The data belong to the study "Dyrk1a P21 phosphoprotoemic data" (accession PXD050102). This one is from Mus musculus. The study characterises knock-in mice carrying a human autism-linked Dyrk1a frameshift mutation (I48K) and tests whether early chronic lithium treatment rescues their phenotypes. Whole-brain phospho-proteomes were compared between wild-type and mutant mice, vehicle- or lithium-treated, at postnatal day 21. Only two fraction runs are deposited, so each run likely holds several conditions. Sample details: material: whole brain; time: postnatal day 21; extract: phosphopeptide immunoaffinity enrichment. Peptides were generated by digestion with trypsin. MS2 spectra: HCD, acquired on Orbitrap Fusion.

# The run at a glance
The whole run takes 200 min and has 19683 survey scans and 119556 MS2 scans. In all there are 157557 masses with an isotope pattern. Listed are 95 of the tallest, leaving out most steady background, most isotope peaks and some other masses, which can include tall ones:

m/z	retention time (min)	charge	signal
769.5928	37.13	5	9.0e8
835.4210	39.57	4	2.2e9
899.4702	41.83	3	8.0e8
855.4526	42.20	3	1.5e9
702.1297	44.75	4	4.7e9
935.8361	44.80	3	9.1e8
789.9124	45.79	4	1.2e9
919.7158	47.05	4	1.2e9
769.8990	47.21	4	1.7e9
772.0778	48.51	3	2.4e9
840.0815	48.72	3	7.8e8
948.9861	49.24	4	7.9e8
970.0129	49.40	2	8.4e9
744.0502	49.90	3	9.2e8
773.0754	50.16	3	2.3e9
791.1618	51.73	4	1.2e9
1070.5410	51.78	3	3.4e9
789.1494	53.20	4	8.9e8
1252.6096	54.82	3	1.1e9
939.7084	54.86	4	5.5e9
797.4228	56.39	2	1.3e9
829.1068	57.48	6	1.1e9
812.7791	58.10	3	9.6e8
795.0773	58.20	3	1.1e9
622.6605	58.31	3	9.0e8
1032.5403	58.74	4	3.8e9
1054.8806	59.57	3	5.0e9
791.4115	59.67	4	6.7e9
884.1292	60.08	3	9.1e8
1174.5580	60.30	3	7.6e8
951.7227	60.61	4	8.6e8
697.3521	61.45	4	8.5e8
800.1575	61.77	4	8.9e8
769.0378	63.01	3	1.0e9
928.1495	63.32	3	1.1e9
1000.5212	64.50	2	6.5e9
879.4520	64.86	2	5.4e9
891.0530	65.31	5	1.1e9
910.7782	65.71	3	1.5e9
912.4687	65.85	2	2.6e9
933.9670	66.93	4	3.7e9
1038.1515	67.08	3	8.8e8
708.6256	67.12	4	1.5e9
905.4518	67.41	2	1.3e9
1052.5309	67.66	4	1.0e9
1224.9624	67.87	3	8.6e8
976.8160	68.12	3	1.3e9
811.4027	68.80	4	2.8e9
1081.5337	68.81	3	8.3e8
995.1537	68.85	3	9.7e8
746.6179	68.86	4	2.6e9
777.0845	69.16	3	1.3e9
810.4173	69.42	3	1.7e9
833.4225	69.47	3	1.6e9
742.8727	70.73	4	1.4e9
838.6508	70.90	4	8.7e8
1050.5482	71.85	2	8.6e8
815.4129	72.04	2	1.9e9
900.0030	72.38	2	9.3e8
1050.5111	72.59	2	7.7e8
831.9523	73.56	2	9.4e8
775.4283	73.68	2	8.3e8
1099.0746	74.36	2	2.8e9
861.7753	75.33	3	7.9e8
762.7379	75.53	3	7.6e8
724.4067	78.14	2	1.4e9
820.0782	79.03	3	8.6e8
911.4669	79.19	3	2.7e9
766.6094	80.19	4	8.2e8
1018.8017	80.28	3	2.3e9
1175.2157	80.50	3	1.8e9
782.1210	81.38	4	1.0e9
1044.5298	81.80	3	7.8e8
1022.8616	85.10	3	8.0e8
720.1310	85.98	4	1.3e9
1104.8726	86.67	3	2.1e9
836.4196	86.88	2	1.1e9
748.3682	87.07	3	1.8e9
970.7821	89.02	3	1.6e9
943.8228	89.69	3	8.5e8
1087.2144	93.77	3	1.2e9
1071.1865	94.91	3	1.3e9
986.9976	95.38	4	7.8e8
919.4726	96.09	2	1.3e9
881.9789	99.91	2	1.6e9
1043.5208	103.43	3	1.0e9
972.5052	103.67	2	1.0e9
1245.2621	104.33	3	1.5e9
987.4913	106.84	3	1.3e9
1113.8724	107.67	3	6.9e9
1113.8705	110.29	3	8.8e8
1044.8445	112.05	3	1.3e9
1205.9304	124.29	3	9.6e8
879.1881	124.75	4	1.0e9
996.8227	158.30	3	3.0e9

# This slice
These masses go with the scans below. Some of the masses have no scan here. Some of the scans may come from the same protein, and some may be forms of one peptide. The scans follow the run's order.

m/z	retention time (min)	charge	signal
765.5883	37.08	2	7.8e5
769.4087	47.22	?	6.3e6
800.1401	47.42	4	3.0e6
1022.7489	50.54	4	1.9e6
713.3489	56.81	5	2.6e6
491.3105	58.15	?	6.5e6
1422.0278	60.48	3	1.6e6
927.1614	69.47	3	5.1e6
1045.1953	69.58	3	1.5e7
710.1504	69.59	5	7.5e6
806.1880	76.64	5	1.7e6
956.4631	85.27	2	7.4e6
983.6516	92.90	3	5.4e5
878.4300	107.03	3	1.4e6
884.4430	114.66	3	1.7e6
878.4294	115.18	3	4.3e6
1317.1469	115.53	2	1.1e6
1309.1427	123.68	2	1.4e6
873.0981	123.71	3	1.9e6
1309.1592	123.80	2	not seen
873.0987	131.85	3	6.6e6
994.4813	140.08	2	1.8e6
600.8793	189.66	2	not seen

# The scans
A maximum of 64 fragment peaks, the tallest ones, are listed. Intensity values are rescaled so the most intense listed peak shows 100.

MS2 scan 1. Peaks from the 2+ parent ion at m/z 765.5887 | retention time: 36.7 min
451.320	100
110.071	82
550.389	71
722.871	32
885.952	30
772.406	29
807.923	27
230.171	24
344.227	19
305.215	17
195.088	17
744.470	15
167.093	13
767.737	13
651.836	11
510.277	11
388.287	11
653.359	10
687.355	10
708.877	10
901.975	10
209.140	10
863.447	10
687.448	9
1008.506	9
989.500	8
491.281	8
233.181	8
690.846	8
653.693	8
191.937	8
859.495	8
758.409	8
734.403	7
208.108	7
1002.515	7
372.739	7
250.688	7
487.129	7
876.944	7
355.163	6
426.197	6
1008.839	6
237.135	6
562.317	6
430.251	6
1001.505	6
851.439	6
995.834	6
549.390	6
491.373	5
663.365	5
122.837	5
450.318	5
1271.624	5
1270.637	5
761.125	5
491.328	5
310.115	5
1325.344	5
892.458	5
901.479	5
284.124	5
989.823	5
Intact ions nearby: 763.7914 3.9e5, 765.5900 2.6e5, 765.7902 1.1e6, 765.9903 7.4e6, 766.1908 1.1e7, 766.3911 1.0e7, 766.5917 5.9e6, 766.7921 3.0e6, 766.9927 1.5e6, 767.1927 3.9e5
Proposed peptides: no peptide assigned

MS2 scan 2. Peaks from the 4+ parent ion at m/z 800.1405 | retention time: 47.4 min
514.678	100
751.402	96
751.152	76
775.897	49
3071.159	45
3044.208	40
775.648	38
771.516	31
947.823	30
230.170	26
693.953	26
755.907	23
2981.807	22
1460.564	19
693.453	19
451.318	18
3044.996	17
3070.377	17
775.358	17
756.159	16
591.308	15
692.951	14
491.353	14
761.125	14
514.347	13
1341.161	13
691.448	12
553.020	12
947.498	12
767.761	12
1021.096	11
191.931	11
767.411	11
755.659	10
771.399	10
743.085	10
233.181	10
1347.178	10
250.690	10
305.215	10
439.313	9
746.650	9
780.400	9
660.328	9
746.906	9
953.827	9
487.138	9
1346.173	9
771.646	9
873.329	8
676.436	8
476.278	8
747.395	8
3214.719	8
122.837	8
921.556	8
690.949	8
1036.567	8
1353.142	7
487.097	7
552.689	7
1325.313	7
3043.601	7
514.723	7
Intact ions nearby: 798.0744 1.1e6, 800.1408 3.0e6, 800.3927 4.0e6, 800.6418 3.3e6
Proposed peptides:
1. (tmtpro)-GNDS(ph)DGEAES(ph)DDPEK(tmtpro)K(tmtpro)K(tmtpro) - very high
Protein: Vacuolar protein sorting-associated protein 4B (Vps4b, P46467)
Fragment annotation: [(451.318, "y1"), (439.313, "y3+++"), (771.516, "y5++"), (514.678, "y5+++"), (553.020, "y6+++"), (476.278, "b2"), (591.308, "b3"), (873.329, "b5"), (1021.096, "y10-H3PO4++"), (1353.142, "y15-NH3++"), (660.328, "b4-H3PO4"), (775.358, "b5-H3PO4"), (775.648, "precursor-H3PO4++++"), (305.215, "tag ion"), (775.897, "precursor-H3PO4++++ 13C")]

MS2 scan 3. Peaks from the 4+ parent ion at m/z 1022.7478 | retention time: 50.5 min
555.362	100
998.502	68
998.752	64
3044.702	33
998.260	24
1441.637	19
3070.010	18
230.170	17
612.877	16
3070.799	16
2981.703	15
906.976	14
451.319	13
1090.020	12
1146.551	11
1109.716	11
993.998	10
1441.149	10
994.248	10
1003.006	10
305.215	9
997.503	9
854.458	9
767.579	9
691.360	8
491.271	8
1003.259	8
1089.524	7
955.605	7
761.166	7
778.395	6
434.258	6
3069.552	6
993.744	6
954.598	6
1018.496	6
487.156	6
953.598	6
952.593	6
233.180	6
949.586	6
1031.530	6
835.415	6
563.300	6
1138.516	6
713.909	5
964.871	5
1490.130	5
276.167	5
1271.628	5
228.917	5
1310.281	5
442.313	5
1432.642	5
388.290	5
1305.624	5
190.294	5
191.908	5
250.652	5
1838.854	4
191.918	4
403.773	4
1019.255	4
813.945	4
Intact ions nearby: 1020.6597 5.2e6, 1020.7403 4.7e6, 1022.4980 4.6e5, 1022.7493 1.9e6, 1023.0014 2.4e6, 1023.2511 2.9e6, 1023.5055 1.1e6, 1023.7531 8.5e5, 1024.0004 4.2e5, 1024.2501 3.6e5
Proposed peptides:
1. (tmtpro)-EEQSGPVDEK(tmtpro)GNDS(ph)DGEAESDDPEK(tmtpro)K(tmtpro) - very high
Protein: Vacuolar protein sorting-associated protein 4B (Vps4b, P46467)
Fragment annotation: [(451.319, "y1"), (442.313, "y2++"), (1109.716, "y4"), (555.362, "y4++"), (612.877, "y5++"), (713.909, "y7++"), (813.945, "y9++"), (906.976, "y11++"), (434.258, "b1"), (563.300, "b2"), (691.360, "b3"), (778.395, "b4"), (835.415, "b5"), (1031.530, "b7"), (1146.551, "b8"), (854.458, "b10++"), (997.503, "b13++"), (1138.516, "b15++"), (1490.130, "b22++"), (1089.524, "b15-H3PO4++"), (1441.149, "b22-H3PO4++"), (998.260, "precursor-H3PO4++++"), (1018.496, "precursor-NH3++++"), (305.215, "tag ion"), (998.502, "precursor-H3PO4++++ 13C"), (998.752, "precursor-H3PO4++++ 13C2"), (1090.020, "b15-H3PO4++ 13C")]

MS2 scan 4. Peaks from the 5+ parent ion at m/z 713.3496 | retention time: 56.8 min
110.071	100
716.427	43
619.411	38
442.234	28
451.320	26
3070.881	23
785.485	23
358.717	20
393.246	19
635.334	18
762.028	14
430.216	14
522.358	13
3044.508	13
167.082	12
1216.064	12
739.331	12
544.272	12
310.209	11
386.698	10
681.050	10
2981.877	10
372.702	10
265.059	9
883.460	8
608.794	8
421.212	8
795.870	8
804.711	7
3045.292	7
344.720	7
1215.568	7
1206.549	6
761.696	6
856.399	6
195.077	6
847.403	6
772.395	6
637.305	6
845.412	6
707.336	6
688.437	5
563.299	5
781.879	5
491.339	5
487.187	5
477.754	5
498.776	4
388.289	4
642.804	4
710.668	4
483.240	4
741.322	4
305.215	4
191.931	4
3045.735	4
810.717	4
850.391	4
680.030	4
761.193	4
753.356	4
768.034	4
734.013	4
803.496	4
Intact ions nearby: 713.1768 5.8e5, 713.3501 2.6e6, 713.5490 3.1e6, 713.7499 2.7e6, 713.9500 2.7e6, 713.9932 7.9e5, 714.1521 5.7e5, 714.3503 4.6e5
Proposed peptides:
1. (tmtpro)-TNDHSLDEGM(ox)GLVHSNTATEHIPS(ph)PAK(tmtpro) - very high
Protein: Hydroxymethylglutaryl-CoA synthase, cytoplasmic (Hmgcs1, Q8JZK9)
Fragment annotation: [(451.320, "y1"), (522.358, "y2"), (619.411, "y3"), (310.209, "y3++"), (883.460, "y5"), (442.234, "y5++"), (498.776, "y6++"), (635.334, "b3"), (772.395, "b4"), (386.698, "b4++"), (430.216, "b5++"), (544.272, "b7++"), (608.794, "b8++"), (637.305, "b9++"), (739.331, "b11++"), (795.870, "b12++"), (845.412, "b13++"), (734.013, "b18+++"), (1215.568, "b20++"), (810.717, "b20+++"), (856.399, "b21+++"), (688.437, "y4-H3PO4"), (344.720, "y4-H3PO4++"), (785.485, "y5-H3PO4"), (393.246, "y5-H3PO4++"), (421.212, "b5-H2O++"), (477.754, "b6-H2O++"), (1206.549, "b20-H2O++"), (265.059, "int. PS(ph)"), (110.071, "Imm-H"), (305.215, "tag ion"), (1216.064, "b20++ 13C")]

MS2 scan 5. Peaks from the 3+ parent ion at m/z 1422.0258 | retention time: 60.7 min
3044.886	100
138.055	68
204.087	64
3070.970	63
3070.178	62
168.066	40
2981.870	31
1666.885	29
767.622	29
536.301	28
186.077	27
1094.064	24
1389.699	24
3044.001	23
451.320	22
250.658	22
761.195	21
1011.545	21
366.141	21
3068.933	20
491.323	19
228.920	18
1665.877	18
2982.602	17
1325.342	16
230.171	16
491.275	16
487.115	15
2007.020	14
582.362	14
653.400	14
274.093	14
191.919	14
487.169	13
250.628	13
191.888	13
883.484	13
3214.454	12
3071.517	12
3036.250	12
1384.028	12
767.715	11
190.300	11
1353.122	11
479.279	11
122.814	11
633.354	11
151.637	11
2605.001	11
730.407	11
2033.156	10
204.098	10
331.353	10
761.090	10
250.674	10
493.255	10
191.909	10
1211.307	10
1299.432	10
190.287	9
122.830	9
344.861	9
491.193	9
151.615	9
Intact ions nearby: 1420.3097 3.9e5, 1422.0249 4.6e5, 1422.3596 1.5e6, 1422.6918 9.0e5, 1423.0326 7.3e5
Proposed peptides:
1. (tmtpro)-SSGPPPPS(ph)GSSGSEAAAGAAAPASQHPATGTGAVQTEAMK(tmtpro) - very low
2. (tmtpro)-SSGPPPPSGS(ph)SGSEAAAGAAAPASQHPATGTGAVQTEAMK(tmtpro) - very low
3. (tmtpro)-SSGPPPPSGSS(ph)GSEAAAGAAAPASQHPATGTGAVQTEAMK(tmtpro) - very low
4. (tmtpro)-SSGPPPPSGSSGSEAAAGAAAPAS(ph)QHPATGTGAVQTEAMK(tmtpro) - very low
Protein: Caprin-1 (Caprin1, Q60865), if the peptide is right
Fragment annotation, assuming the first: [(451.320, "y1"), (582.362, "y2"), (653.400, "y3"), (883.484, "y5"), (1011.545, "y6"), (1665.877, "y14"), (479.279, "b2"), (536.301, "b3"), (633.354, "b4"), (730.407, "b5"), (1666.885, "y14 13C")]

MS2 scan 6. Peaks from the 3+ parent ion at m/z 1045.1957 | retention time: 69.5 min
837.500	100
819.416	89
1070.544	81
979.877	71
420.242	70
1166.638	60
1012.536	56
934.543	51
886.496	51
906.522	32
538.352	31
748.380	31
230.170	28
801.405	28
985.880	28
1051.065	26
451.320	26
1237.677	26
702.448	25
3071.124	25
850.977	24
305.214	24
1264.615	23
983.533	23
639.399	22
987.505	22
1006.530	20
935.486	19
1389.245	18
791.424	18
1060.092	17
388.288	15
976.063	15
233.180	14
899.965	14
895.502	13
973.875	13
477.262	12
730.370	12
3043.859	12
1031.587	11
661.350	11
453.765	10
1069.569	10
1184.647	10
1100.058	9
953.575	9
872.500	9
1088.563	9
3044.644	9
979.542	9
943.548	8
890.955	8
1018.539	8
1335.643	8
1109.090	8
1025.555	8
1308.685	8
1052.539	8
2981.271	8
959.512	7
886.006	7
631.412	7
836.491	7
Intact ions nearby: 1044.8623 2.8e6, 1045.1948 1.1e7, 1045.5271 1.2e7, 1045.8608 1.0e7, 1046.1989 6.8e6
Proposed peptides:
1. (tmtpro)-DGPSSAPAT(ph)PTK(tmtpro)APYS(ph)PTTSK(tmtpro) - very high
Protein: Deubiquitinating protein VCPIP1 (Vcpip1, Q8CDG3)
Fragment annotation: [(451.320, "y1"), (538.352, "y2"), (639.399, "y3"), (837.500, "y5"), (1264.615, "y8"), (1335.643, "y9"), (983.533, "y12++"), (420.242, "b1"), (477.262, "b2"), (661.350, "b4"), (748.380, "b5"), (819.416, "b6"), (987.505, "b8"), (899.965, "b12++"), (935.486, "b13++"), (906.522, "y6-H3PO4"), (453.765, "y6-H3PO4++"), (1166.638, "y8-H3PO4"), (1237.677, "y9-H3PO4"), (934.543, "y12-H3PO4++"), (1109.090, "y15-H3PO4++"), (1308.685, "y20-H3PO4++"), (730.370, "b5-H2O"), (801.405, "b6-H2O"), (1070.544, "b9-H3PO4"), (850.977, "b12-H3PO4++"), (890.955, "b12-H2O++"), (886.496, "b13-H3PO4++"), (1100.058, "b16-H3PO4++"), (791.424, "a6"), (959.512, "a8"), (1012.536, "precursor-H3PO4+++"), (631.412, "int. PTK(tmtpro)"), (702.448, "int. PTK(tmtpro)A"), (305.214, "tag ion")]

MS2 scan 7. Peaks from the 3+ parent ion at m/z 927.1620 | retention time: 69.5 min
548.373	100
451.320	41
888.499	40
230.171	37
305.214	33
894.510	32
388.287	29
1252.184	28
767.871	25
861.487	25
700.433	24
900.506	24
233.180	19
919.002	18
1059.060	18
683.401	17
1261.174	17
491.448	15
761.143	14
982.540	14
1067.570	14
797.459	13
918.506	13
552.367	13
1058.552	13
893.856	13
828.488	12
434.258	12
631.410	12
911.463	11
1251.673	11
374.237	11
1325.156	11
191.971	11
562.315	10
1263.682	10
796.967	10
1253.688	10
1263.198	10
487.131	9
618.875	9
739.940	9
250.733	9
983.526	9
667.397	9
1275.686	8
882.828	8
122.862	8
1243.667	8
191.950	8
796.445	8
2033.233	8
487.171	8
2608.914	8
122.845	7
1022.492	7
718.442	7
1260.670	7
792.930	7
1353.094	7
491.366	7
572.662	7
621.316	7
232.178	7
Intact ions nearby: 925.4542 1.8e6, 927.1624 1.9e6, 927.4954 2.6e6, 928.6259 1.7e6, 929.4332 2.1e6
Proposed peptides:
1. (tmtpro)-EQLK(tmtpro)EELNENQST(ph)PK(tmtpro) - high
2. (tmtpro)-EQLK(tmtpro)EELNENQS(ph)TPK(tmtpro) - very low
Protein: Serine/threonine-protein kinase TAO1 (Taok1, Q5F2E8)
Fragment annotation, assuming the first: [(451.320, "y1"), (548.373, "y2"), (434.258, "b1"), (562.315, "b2"), (618.875, "b5++"), (683.401, "b6++"), (739.940, "b7++"), (796.967, "b8++"), (861.487, "b9++"), (918.506, "b10++"), (982.540, "b11++"), (631.410, "y3-H3PO4"), (718.442, "y4-H3PO4"), (1067.570, "b13-H3PO4++"), (894.510, "precursor-H3PO4+++"), (305.214, "tag ion"), (919.002, "b10++ 13C")]

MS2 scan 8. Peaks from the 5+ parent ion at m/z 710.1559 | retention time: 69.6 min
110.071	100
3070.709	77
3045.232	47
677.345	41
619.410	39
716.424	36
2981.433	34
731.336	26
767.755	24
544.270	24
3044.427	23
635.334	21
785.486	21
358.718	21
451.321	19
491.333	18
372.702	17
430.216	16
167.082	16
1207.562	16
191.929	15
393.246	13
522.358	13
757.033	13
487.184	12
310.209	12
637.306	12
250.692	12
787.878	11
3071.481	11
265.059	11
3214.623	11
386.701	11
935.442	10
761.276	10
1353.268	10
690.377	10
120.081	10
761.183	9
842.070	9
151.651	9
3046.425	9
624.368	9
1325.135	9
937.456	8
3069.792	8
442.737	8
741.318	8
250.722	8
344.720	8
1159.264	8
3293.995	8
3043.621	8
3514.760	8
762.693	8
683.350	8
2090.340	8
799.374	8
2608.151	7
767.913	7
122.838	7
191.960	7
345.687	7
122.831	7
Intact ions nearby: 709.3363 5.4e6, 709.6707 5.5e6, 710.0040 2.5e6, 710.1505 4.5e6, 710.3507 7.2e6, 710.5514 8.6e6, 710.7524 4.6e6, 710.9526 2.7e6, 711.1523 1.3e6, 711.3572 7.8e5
Against scan 4, this peptide measures about 15.97 Da lighter. The peaks in common include scan 4's b4++, b5++, b7++, b9++, y1, y2, y3 and y3++. Moved by the same mass, divided by the ion's charge: that scan's b11++ to 731.336, b12++ to 787.878, b20++ to 1207.562.
Proposed peptides:
1. (tmtpro)-TNDHSLDEGMGLVHSNTATEHIPS(ph)PAK(tmtpro) - very high
Protein: Hydroxymethylglutaryl-CoA synthase, cytoplasmic (Hmgcs1, Q8JZK9)
Fragment annotation: [(451.321, "y1"), (522.358, "y2"), (619.410, "y3"), (310.209, "y3++"), (937.456, "y14++"), (635.334, "b3"), (386.701, "b4++"), (430.216, "b5++"), (544.270, "b7++"), (637.306, "b9++"), (731.336, "b11++"), (787.878, "b12++"), (1207.562, "b20++"), (344.720, "y4-H3PO4++"), (785.486, "y5-H3PO4"), (393.246, "y5-H3PO4++"), (110.071, "Imm-H")]

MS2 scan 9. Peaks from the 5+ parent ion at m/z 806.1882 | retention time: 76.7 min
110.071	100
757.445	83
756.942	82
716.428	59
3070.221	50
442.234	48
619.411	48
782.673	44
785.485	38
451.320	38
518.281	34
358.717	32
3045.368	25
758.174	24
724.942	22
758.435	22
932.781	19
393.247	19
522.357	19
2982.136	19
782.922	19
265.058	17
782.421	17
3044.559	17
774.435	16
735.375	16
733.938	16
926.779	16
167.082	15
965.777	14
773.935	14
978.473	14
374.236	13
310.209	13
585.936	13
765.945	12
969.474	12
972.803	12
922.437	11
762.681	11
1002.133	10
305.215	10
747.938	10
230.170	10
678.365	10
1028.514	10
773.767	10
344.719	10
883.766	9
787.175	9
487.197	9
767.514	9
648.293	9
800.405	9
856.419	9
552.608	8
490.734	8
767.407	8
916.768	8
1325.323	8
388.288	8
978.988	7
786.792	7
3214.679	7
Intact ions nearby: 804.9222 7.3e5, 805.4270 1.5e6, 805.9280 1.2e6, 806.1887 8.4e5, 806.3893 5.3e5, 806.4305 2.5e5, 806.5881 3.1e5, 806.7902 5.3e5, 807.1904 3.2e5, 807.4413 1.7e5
Against scan 8, this peptide measures about 480.16 Da heavier. Shared peaks include scan 8's y1, y2, y3 and y3++.
Proposed peptides:
1. (tmtpro)-RPFTNDHS(ph)LDEGMGLVHSNTATEHIPS(ph)PAK(tmtpro) - high
Protein: Hydroxymethylglutaryl-CoA synthase, cytoplasmic (Hmgcs1, Q8JZK9)
Fragment annotation: [(451.320, "y1"), (522.357, "y2"), (619.411, "y3"), (310.209, "y3++"), (442.234, "y5++"), (518.281, "b6++"), (922.437, "b22+++"), (344.719, "y4-H3PO4++"), (785.485, "y5-H3PO4"), (393.247, "y5-H3PO4++"), (978.473, "y15-NH3++"), (735.375, "b10-H3PO4++"), (978.988, "b15-H3PO4++"), (1028.514, "b16-H3PO4++"), (110.071, "Imm-H"), (305.215, "tag ion")]

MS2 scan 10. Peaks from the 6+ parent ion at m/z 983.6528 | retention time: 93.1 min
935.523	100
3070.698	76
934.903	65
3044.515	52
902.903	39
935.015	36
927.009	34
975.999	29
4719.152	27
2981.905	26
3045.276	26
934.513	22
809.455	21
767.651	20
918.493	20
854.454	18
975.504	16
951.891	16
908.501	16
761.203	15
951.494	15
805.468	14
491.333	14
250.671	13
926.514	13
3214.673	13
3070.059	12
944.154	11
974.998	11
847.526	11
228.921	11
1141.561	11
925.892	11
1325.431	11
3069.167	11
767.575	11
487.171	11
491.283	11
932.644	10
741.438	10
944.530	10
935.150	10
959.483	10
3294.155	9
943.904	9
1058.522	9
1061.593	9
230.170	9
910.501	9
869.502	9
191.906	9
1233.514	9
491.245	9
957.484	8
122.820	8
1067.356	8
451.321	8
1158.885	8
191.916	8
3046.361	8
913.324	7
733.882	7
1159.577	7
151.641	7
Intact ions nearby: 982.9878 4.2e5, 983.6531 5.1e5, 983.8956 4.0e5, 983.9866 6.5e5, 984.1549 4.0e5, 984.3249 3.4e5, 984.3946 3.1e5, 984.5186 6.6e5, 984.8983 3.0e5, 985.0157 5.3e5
Proposed peptides: unassigned

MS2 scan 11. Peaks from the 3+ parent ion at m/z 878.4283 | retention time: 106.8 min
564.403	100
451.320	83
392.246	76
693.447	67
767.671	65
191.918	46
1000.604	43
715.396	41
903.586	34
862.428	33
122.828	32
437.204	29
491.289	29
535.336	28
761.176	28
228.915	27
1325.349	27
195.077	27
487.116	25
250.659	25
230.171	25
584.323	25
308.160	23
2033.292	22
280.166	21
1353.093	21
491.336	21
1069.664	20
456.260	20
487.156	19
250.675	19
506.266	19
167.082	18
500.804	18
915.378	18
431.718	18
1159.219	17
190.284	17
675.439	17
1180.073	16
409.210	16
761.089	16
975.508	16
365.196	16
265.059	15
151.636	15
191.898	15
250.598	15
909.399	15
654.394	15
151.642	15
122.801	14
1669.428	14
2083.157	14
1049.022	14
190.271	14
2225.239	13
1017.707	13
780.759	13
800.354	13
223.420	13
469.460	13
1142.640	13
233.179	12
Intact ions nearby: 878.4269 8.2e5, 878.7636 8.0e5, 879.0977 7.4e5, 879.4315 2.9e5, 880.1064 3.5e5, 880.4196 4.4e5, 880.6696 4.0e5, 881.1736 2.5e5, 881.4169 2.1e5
Proposed peptides:
1. (tmtpro)-SPPEM(ox)LESDC(cam)PS(ph)PLELK(tmtpro) - very high
Protein: Dual specificity calcium/calmodulin-dependent 3',5'-cyclic nucleotide phosphodiesterase 1B (Pde1b, Q01065)
Fragment annotation: [(451.320, "y1"), (564.403, "y2"), (693.447, "y3"), (903.586, "y5"), (584.323, "y7++"), (392.246, "b1"), (715.396, "b4"), (862.428, "b5"), (975.508, "b6"), (675.439, "y3-H2O"), (1069.664, "y7-H3PO4"), (535.336, "y7-H3PO4++")]

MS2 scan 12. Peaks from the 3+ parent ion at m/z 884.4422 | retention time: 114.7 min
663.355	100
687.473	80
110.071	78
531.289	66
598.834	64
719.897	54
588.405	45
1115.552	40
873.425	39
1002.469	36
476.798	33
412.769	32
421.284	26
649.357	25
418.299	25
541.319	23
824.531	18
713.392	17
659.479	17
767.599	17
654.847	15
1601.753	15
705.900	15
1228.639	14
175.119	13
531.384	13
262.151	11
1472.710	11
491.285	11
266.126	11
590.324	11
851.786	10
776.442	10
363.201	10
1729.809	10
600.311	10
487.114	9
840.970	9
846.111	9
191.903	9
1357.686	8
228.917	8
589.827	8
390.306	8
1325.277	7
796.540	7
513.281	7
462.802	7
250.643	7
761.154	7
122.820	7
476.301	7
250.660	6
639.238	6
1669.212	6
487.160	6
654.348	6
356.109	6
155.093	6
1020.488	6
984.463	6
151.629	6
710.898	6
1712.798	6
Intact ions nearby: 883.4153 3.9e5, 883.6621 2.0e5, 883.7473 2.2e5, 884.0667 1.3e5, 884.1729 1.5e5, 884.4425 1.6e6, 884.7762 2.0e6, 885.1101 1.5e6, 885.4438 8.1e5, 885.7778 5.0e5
Proposed peptides:
1. (tmtpro)-IIGVHQEDELLEC(cam)LS(ph)PATSR - very high
Protein: Ubiquitin carboxyl-terminal hydrolase 7 (Usp7, Q6A4J8)
Fragment annotation: [(175.119, "y1"), (262.151, "y2"), (363.201, "y3"), (531.289, "y5"), (418.299, "b1"), (531.384, "b2"), (588.405, "b3"), (687.473, "b4"), (824.531, "b5"), (412.769, "b5++"), (476.798, "b6++"), (541.319, "b7++"), (598.834, "b8++"), (663.355, "b9++"), (719.897, "b10++"), (776.442, "b11++"), (513.281, "y5-H2O"), (600.311, "y6-H3PO4"), (713.392, "y7-H3PO4"), (873.425, "y8-H3PO4"), (1002.469, "y9-H3PO4"), (1115.552, "y10-H3PO4"), (1228.639, "y11-H3PO4"), (1357.686, "y12-H3PO4"), (1472.710, "y13-H3PO4"), (1601.753, "y14-H3PO4"), (1729.809, "y15-H3PO4"), (589.827, "b8-H2O++"), (590.324, "b8-NH3++"), (654.348, "b9-H2O++"), (654.847, "b9-NH3++"), (710.898, "b10-H2O++"), (390.306, "a1"), (659.479, "a4"), (796.540, "a5"), (851.786, "precursor-H3PO4+++"), (266.126, "int. HQ"), (110.071, "Imm-H")]

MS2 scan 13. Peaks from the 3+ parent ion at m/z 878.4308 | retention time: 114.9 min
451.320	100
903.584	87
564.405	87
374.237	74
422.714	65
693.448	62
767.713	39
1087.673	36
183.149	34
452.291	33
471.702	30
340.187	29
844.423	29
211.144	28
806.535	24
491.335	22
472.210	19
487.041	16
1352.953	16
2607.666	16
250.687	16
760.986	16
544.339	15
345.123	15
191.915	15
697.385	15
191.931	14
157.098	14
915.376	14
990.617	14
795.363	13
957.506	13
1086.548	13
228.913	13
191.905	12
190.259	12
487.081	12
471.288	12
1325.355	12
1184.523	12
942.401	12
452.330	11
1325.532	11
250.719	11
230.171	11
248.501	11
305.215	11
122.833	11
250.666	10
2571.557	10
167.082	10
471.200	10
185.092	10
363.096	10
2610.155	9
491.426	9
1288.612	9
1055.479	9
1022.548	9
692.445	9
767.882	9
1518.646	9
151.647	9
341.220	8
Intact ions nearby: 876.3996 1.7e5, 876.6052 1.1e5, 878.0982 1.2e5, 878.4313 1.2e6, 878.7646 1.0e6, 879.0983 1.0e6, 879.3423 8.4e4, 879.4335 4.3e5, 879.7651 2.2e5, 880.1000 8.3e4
Same precursor as scan 11, but 8 min later. A modification may sit on another residue here, which would move the fragments between the two sites. Recurring here: scan 11's y1, y2, y3 and y5.
Proposed peptides:
1. (tmtpro)-S(ph)PPEM(ox)LESDC(cam)PSPLELK(tmtpro) - very high
Protein: Dual specificity calcium/calmodulin-dependent 3',5'-cyclic nucleotide phosphodiesterase 1B (Pde1b, Q01065)
Fragment annotation: [(451.320, "y1"), (564.405, "y2"), (693.448, "y3"), (806.535, "y4"), (903.584, "y5"), (452.291, "y5++"), (990.617, "y6"), (1087.673, "y7"), (544.339, "y7++"), (472.210, "b1"), (795.363, "b4"), (942.401, "b5"), (1055.479, "b6"), (1184.523, "b7"), (471.288, "b2-H3PO4"), (697.385, "b4-H3PO4"), (844.423, "b5-H3PO4"), (957.506, "b6-H3PO4"), (1086.548, "b7-H3PO4"), (1288.612, "b9-H3PO4"), (157.098, "int. PS-CO"), (167.082, "int. PS-H2O"), (183.149, "int. PL-CO"), (185.092, "int. PS"), (211.144, "int. PL"), (340.187, "int. PLE"), (345.123, "int. C(cam)PS"), (363.096, "int. SDC(cam)"), (305.215, "tag ion")]

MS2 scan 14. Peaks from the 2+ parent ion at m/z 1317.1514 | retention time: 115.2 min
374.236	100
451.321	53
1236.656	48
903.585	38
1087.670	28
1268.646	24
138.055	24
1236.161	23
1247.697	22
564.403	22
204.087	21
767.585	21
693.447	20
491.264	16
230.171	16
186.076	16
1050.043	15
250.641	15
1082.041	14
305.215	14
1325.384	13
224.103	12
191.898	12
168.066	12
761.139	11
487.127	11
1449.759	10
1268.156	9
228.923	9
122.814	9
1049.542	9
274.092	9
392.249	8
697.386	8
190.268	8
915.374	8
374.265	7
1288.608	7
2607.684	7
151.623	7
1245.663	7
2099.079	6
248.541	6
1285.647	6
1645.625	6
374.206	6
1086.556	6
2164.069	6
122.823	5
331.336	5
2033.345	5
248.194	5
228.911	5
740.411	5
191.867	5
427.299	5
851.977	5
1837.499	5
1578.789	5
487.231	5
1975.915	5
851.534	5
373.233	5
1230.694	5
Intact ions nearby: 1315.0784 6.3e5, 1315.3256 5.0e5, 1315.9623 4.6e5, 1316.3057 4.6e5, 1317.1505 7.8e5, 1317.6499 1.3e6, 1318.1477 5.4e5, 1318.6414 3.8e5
Same neutral mass as scan 13, in a different charge state and at about the same time. The peaks in common include that scan's y1, y2, y3, y5 and y7.
Proposed peptides:
1. (tmtpro)-S(ph)PPEM(ox)LESDC(cam)PSPLELK(tmtpro) - very high
Protein: Dual specificity calcium/calmodulin-dependent 3',5'-cyclic nucleotide phosphodiesterase 1B (Pde1b, Q01065)
Fragment annotation: [(451.321, "y1"), (564.403, "y2"), (693.447, "y3"), (903.585, "y5"), (1087.670, "y7"), (1247.697, "y8"), (1449.759, "y10"), (1578.789, "y11"), (697.386, "b4-H3PO4"), (1086.556, "b7-H3PO4"), (1288.608, "b9-H3PO4"), (1268.156, "precursor-H3PO4++"), (305.215, "tag ion"), (1268.646, "precursor-H3PO4++ 13C")]

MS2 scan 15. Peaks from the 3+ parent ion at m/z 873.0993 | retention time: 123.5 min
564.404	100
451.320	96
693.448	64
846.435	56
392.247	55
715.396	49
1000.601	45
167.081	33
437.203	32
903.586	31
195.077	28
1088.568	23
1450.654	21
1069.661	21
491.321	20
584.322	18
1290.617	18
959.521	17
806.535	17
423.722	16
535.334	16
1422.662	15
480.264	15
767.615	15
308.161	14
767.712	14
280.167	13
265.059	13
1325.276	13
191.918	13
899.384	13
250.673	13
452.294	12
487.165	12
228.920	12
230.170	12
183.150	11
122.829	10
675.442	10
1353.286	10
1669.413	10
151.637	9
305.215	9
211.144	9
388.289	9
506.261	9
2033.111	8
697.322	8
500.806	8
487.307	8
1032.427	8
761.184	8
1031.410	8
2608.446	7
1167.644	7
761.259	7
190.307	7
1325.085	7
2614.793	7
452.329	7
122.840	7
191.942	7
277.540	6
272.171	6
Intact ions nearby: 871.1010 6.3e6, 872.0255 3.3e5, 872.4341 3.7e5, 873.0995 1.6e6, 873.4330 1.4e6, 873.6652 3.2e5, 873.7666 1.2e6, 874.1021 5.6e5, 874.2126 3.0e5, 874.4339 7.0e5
Compared with scan 11, this peptide measures about 15.99 Da lighter. The peaks in common include that scan's b1, b4, y1, y2, y3, y5 and y7++. Shifted by that mass: that scan's b5 to 846.435, b6 to 959.521.
Proposed peptides:
1. (tmtpro)-SPPEMLESDC(cam)PS(ph)PLELK(tmtpro) - very high
Protein: Dual specificity calcium/calmodulin-dependent 3',5'-cyclic nucleotide phosphodiesterase 1B (Pde1b, Q01065)
Fragment annotation: [(451.320, "y1"), (564.404, "y2"), (693.448, "y3"), (806.535, "y4"), (903.586, "y5"), (452.294, "y5++"), (1167.644, "y7"), (584.322, "y7++"), (392.247, "b1"), (715.396, "b4"), (846.435, "b5"), (959.521, "b6"), (1088.568, "b7"), (1290.617, "b9"), (1450.654, "b10"), (675.442, "y3-H2O"), (1069.661, "y7-H3PO4"), (535.334, "y7-H3PO4++"), (1422.662, "a10"), (183.150, "int. PL-CO"), (211.144, "int. PL"), (265.059, "int. PS(ph)"), (697.322, "int. PPEMLE"), (305.215, "tag ion")]

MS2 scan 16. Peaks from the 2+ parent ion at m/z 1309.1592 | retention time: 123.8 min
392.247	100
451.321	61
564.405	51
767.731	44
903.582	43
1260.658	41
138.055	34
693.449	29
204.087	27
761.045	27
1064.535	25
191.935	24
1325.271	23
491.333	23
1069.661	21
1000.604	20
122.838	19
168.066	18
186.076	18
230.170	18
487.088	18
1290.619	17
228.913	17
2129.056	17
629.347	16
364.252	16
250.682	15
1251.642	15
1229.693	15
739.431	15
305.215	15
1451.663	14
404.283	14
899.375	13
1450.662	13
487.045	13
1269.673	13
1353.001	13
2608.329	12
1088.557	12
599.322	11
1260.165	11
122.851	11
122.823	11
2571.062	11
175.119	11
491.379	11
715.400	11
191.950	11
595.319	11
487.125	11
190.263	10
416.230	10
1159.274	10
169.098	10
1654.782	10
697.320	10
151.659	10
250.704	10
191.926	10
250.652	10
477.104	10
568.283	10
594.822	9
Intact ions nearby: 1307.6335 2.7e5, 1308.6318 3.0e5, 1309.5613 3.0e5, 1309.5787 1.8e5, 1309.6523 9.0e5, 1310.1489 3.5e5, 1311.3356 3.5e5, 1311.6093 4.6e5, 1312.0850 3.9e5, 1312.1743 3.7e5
The same neutral mass as scan 15, at another charge and at about the same time. Recurring here: scan 15's b4, b7, b9, b10, y1, y2, y3 and y5.
Proposed peptides:
1. (tmtpro)-SPPEMLESDC(cam)PS(ph)PLELK(tmtpro) - high
Protein: Dual specificity calcium/calmodulin-dependent 3',5'-cyclic nucleotide phosphodiesterase 1B (Pde1b, Q01065)
Fragment annotation: [(451.321, "y1"), (564.405, "y2"), (693.449, "y3"), (903.582, "y5"), (392.247, "b1"), (715.400, "b4"), (1088.557, "b7"), (1290.619, "b9"), (1450.662, "b10"), (1069.661, "y7-H3PO4"), (1229.693, "y8-H3PO4"), (1064.535, "y16-H3PO4++"), (364.252, "a1"), (1260.165, "precursor-H3PO4++"), (568.283, "int. PPEML"), (697.320, "int. PPEMLE"), (305.215, "tag ion"), (1451.663, "b10 13C")]

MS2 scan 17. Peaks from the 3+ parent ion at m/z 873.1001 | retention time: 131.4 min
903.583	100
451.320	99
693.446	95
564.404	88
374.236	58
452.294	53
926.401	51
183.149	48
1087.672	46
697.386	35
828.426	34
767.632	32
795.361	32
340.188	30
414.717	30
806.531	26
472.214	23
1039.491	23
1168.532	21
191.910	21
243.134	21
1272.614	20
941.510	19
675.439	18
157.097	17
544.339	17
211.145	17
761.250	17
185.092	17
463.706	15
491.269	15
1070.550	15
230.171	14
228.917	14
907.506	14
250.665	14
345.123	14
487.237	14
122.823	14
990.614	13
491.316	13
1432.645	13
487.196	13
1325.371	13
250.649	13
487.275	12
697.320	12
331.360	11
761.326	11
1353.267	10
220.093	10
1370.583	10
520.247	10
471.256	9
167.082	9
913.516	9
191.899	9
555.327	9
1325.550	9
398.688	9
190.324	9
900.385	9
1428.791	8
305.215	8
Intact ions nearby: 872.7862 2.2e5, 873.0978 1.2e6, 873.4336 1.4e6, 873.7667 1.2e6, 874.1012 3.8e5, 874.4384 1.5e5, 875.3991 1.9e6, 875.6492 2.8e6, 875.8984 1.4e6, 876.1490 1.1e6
Same precursor as scan 15, but 8 min later. A modification may sit on another residue here, which would move the fragments between the two sites. Recurring here: that scan's y1, y2, y3, y4, y5 and y5++.
Proposed peptides:
1. (tmtpro)-S(ph)PPEMLESDC(cam)PSPLELK(tmtpro) - very high
Protein: Dual specificity calcium/calmodulin-dependent 3',5'-cyclic nucleotide phosphodiesterase 1B (Pde1b, Q01065)
Fragment annotation: [(451.320, "y1"), (564.404, "y2"), (693.446, "y3"), (806.531, "y4"), (903.583, "y5"), (452.294, "y5++"), (990.614, "y6"), (1087.672, "y7"), (544.339, "y7++"), (472.214, "b1"), (795.361, "b4"), (926.401, "b5"), (1039.491, "b6"), (1168.532, "b7"), (1370.583, "b9"), (675.439, "y3-H2O"), (697.386, "b4-H3PO4"), (828.426, "b5-H3PO4"), (941.510, "b6-H3PO4"), (1070.550, "b7-H3PO4"), (1272.614, "b9-H3PO4"), (1432.645, "b10-H3PO4"), (157.097, "int. PS-CO"), (167.082, "int. PS-H2O"), (183.149, "int. PL-CO"), (185.092, "int. PS"), (211.145, "int. PL"), (243.134, "int. LE"), (340.188, "int. PLE"), (345.123, "int. C(cam)PS"), (697.320, "int. PPEMLE"), (305.215, "tag ion")]

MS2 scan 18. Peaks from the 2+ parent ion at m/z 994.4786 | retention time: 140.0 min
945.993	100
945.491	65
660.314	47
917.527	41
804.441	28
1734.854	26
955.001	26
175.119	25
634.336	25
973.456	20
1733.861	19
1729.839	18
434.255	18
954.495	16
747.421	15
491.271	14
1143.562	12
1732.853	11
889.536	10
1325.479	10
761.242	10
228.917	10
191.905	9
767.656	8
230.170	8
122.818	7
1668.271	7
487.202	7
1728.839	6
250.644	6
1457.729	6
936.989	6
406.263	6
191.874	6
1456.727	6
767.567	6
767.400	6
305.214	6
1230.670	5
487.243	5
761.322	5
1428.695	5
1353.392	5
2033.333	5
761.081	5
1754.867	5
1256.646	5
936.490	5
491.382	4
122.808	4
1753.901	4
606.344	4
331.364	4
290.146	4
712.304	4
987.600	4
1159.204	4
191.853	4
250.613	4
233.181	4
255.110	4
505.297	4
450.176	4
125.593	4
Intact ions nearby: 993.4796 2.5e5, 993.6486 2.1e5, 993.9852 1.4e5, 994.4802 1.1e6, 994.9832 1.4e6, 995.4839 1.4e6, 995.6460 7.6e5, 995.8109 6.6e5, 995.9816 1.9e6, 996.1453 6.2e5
Proposed peptides:
1. (tmtpro)-EAELGLPFS(ph)PLC(cam)DR - very high
Protein: Dual specificity calcium/calmodulin-dependent 3',5'-cyclic nucleotide phosphodiesterase 1B (Pde1b, Q01065) (or a close relative)
Fragment annotation: [(175.119, "y1"), (290.146, "y2"), (450.176, "y3"), (660.314, "y5"), (434.255, "b1"), (505.297, "b2"), (634.336, "b3"), (747.421, "b4"), (804.441, "b5"), (917.527, "b6"), (973.456, "y8-H3PO4"), (1143.562, "y10-H3PO4"), (1256.646, "y11-H3PO4"), (1456.727, "y13-H3PO4"), (1230.670, "b9-H3PO4"), (406.263, "a1"), (606.344, "a3"), (889.536, "a6"), (945.491, "precursor-H3PO4++"), (305.214, "tag ion"), (945.993, "precursor-H3PO4++ 13C"), (1457.729, "y13-H3PO4 13C")]

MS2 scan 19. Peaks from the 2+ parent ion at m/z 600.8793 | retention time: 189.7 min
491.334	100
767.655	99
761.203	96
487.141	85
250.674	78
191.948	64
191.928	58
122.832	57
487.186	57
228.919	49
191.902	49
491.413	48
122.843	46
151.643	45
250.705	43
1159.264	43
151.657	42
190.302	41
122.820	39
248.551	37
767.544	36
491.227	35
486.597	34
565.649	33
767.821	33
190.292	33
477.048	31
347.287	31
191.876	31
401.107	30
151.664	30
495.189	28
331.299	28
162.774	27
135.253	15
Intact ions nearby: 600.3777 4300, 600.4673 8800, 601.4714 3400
Proposed peptides: no peptide assigned

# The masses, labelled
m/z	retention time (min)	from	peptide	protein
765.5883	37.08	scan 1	no label	-
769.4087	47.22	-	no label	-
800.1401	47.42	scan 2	(tmtpro)-GNDS(ph)DGEAES(ph)DDPEK(tmtpro)K(tmtpro)K(tmtpro)	Vps4b
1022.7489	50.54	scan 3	(tmtpro)-EEQSGPVDEK(tmtpro)GNDS(ph)DGEAESDDPEK(tmtpro)K(tmtpro)	Vps4b
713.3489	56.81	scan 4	(tmtpro)-TNDHSLDEGM(ox)GLVHSNTATEHIPS(ph)PAK(tmtpro)	Hmgcs1
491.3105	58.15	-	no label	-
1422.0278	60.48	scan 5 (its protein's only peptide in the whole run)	(tmtpro)-SSGPPPPS(ph)GSSGSEAAAGAAAPASQHPATGTGAVQTEAMK(tmtpro) (only a guess)	Caprin1, if the peptide is right (rests on one peptide)
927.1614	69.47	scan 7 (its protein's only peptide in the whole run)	(tmtpro)-EQLK(tmtpro)EELNENQST(ph)PK(tmtpro) (site uncertain)	Taok1 (rests on one peptide)
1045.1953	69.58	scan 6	(tmtpro)-DGPSSAPAT(ph)PTK(tmtpro)APYS(ph)PTTSK(tmtpro)	Vcpip1
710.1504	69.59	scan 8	(tmtpro)-TNDHSLDEGMGLVHSNTATEHIPS(ph)PAK(tmtpro)	Hmgcs1
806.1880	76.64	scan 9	(tmtpro)-RPFTNDHS(ph)LDEGMGLVHSNTATEHIPS(ph)PAK(tmtpro)	Hmgcs1
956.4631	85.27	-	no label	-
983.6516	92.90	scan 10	no label	-
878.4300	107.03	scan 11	(tmtpro)-SPPEM(ox)LESDC(cam)PS(ph)PLELK(tmtpro)	Pde1b
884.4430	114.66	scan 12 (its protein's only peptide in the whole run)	(tmtpro)-IIGVHQEDELLEC(cam)LS(ph)PATSR	Usp7 (rests on one peptide)
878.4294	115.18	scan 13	(tmtpro)-S(ph)PPEM(ox)LESDC(cam)PSPLELK(tmtpro)	Pde1b
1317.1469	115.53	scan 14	(tmtpro)-S(ph)PPEM(ox)LESDC(cam)PSPLELK(tmtpro)	Pde1b
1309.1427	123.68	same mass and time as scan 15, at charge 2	(tmtpro)-SPPEMLESDC(cam)PS(ph)PLELK(tmtpro)	Pde1b
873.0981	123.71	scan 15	(tmtpro)-SPPEMLESDC(cam)PS(ph)PLELK(tmtpro)	Pde1b
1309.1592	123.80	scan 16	(tmtpro)-SPPEMLESDC(cam)PS(ph)PLELK(tmtpro)	Pde1b
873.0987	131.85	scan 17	(tmtpro)-S(ph)PPEMLESDC(cam)PSPLELK(tmtpro)	Pde1b
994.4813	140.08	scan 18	(tmtpro)-EAELGLPFS(ph)PLC(cam)DR	Pde1b (or a close relative)
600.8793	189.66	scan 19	no label	-

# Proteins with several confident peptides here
- Scans 2 and 3: 2 peptides of Vacuolar protein sorting-associated protein 4B (Vps4b, P46467). These scans cover residues 89-115 of its 444 residues.
- Scans 4, 8 and 9: 2 peptides of Hydroxymethylglutaryl-CoA synthase, cytoplasmic (Hmgcs1, Q8JZK9). These scans cover residues 469-498 of its 520 residues.
- Scans 11, 13, 14, 15, 16, 17 and 18: 2 peptides of Dual specificity calcium/calmodulin-dependent 3',5'-cyclic nucleotide phosphodiesterase 1B (Pde1b, Q01065). These scans cover residues 7-23 and 398-411 of its 535 residues. 1 of the peptides could also come from a close relative.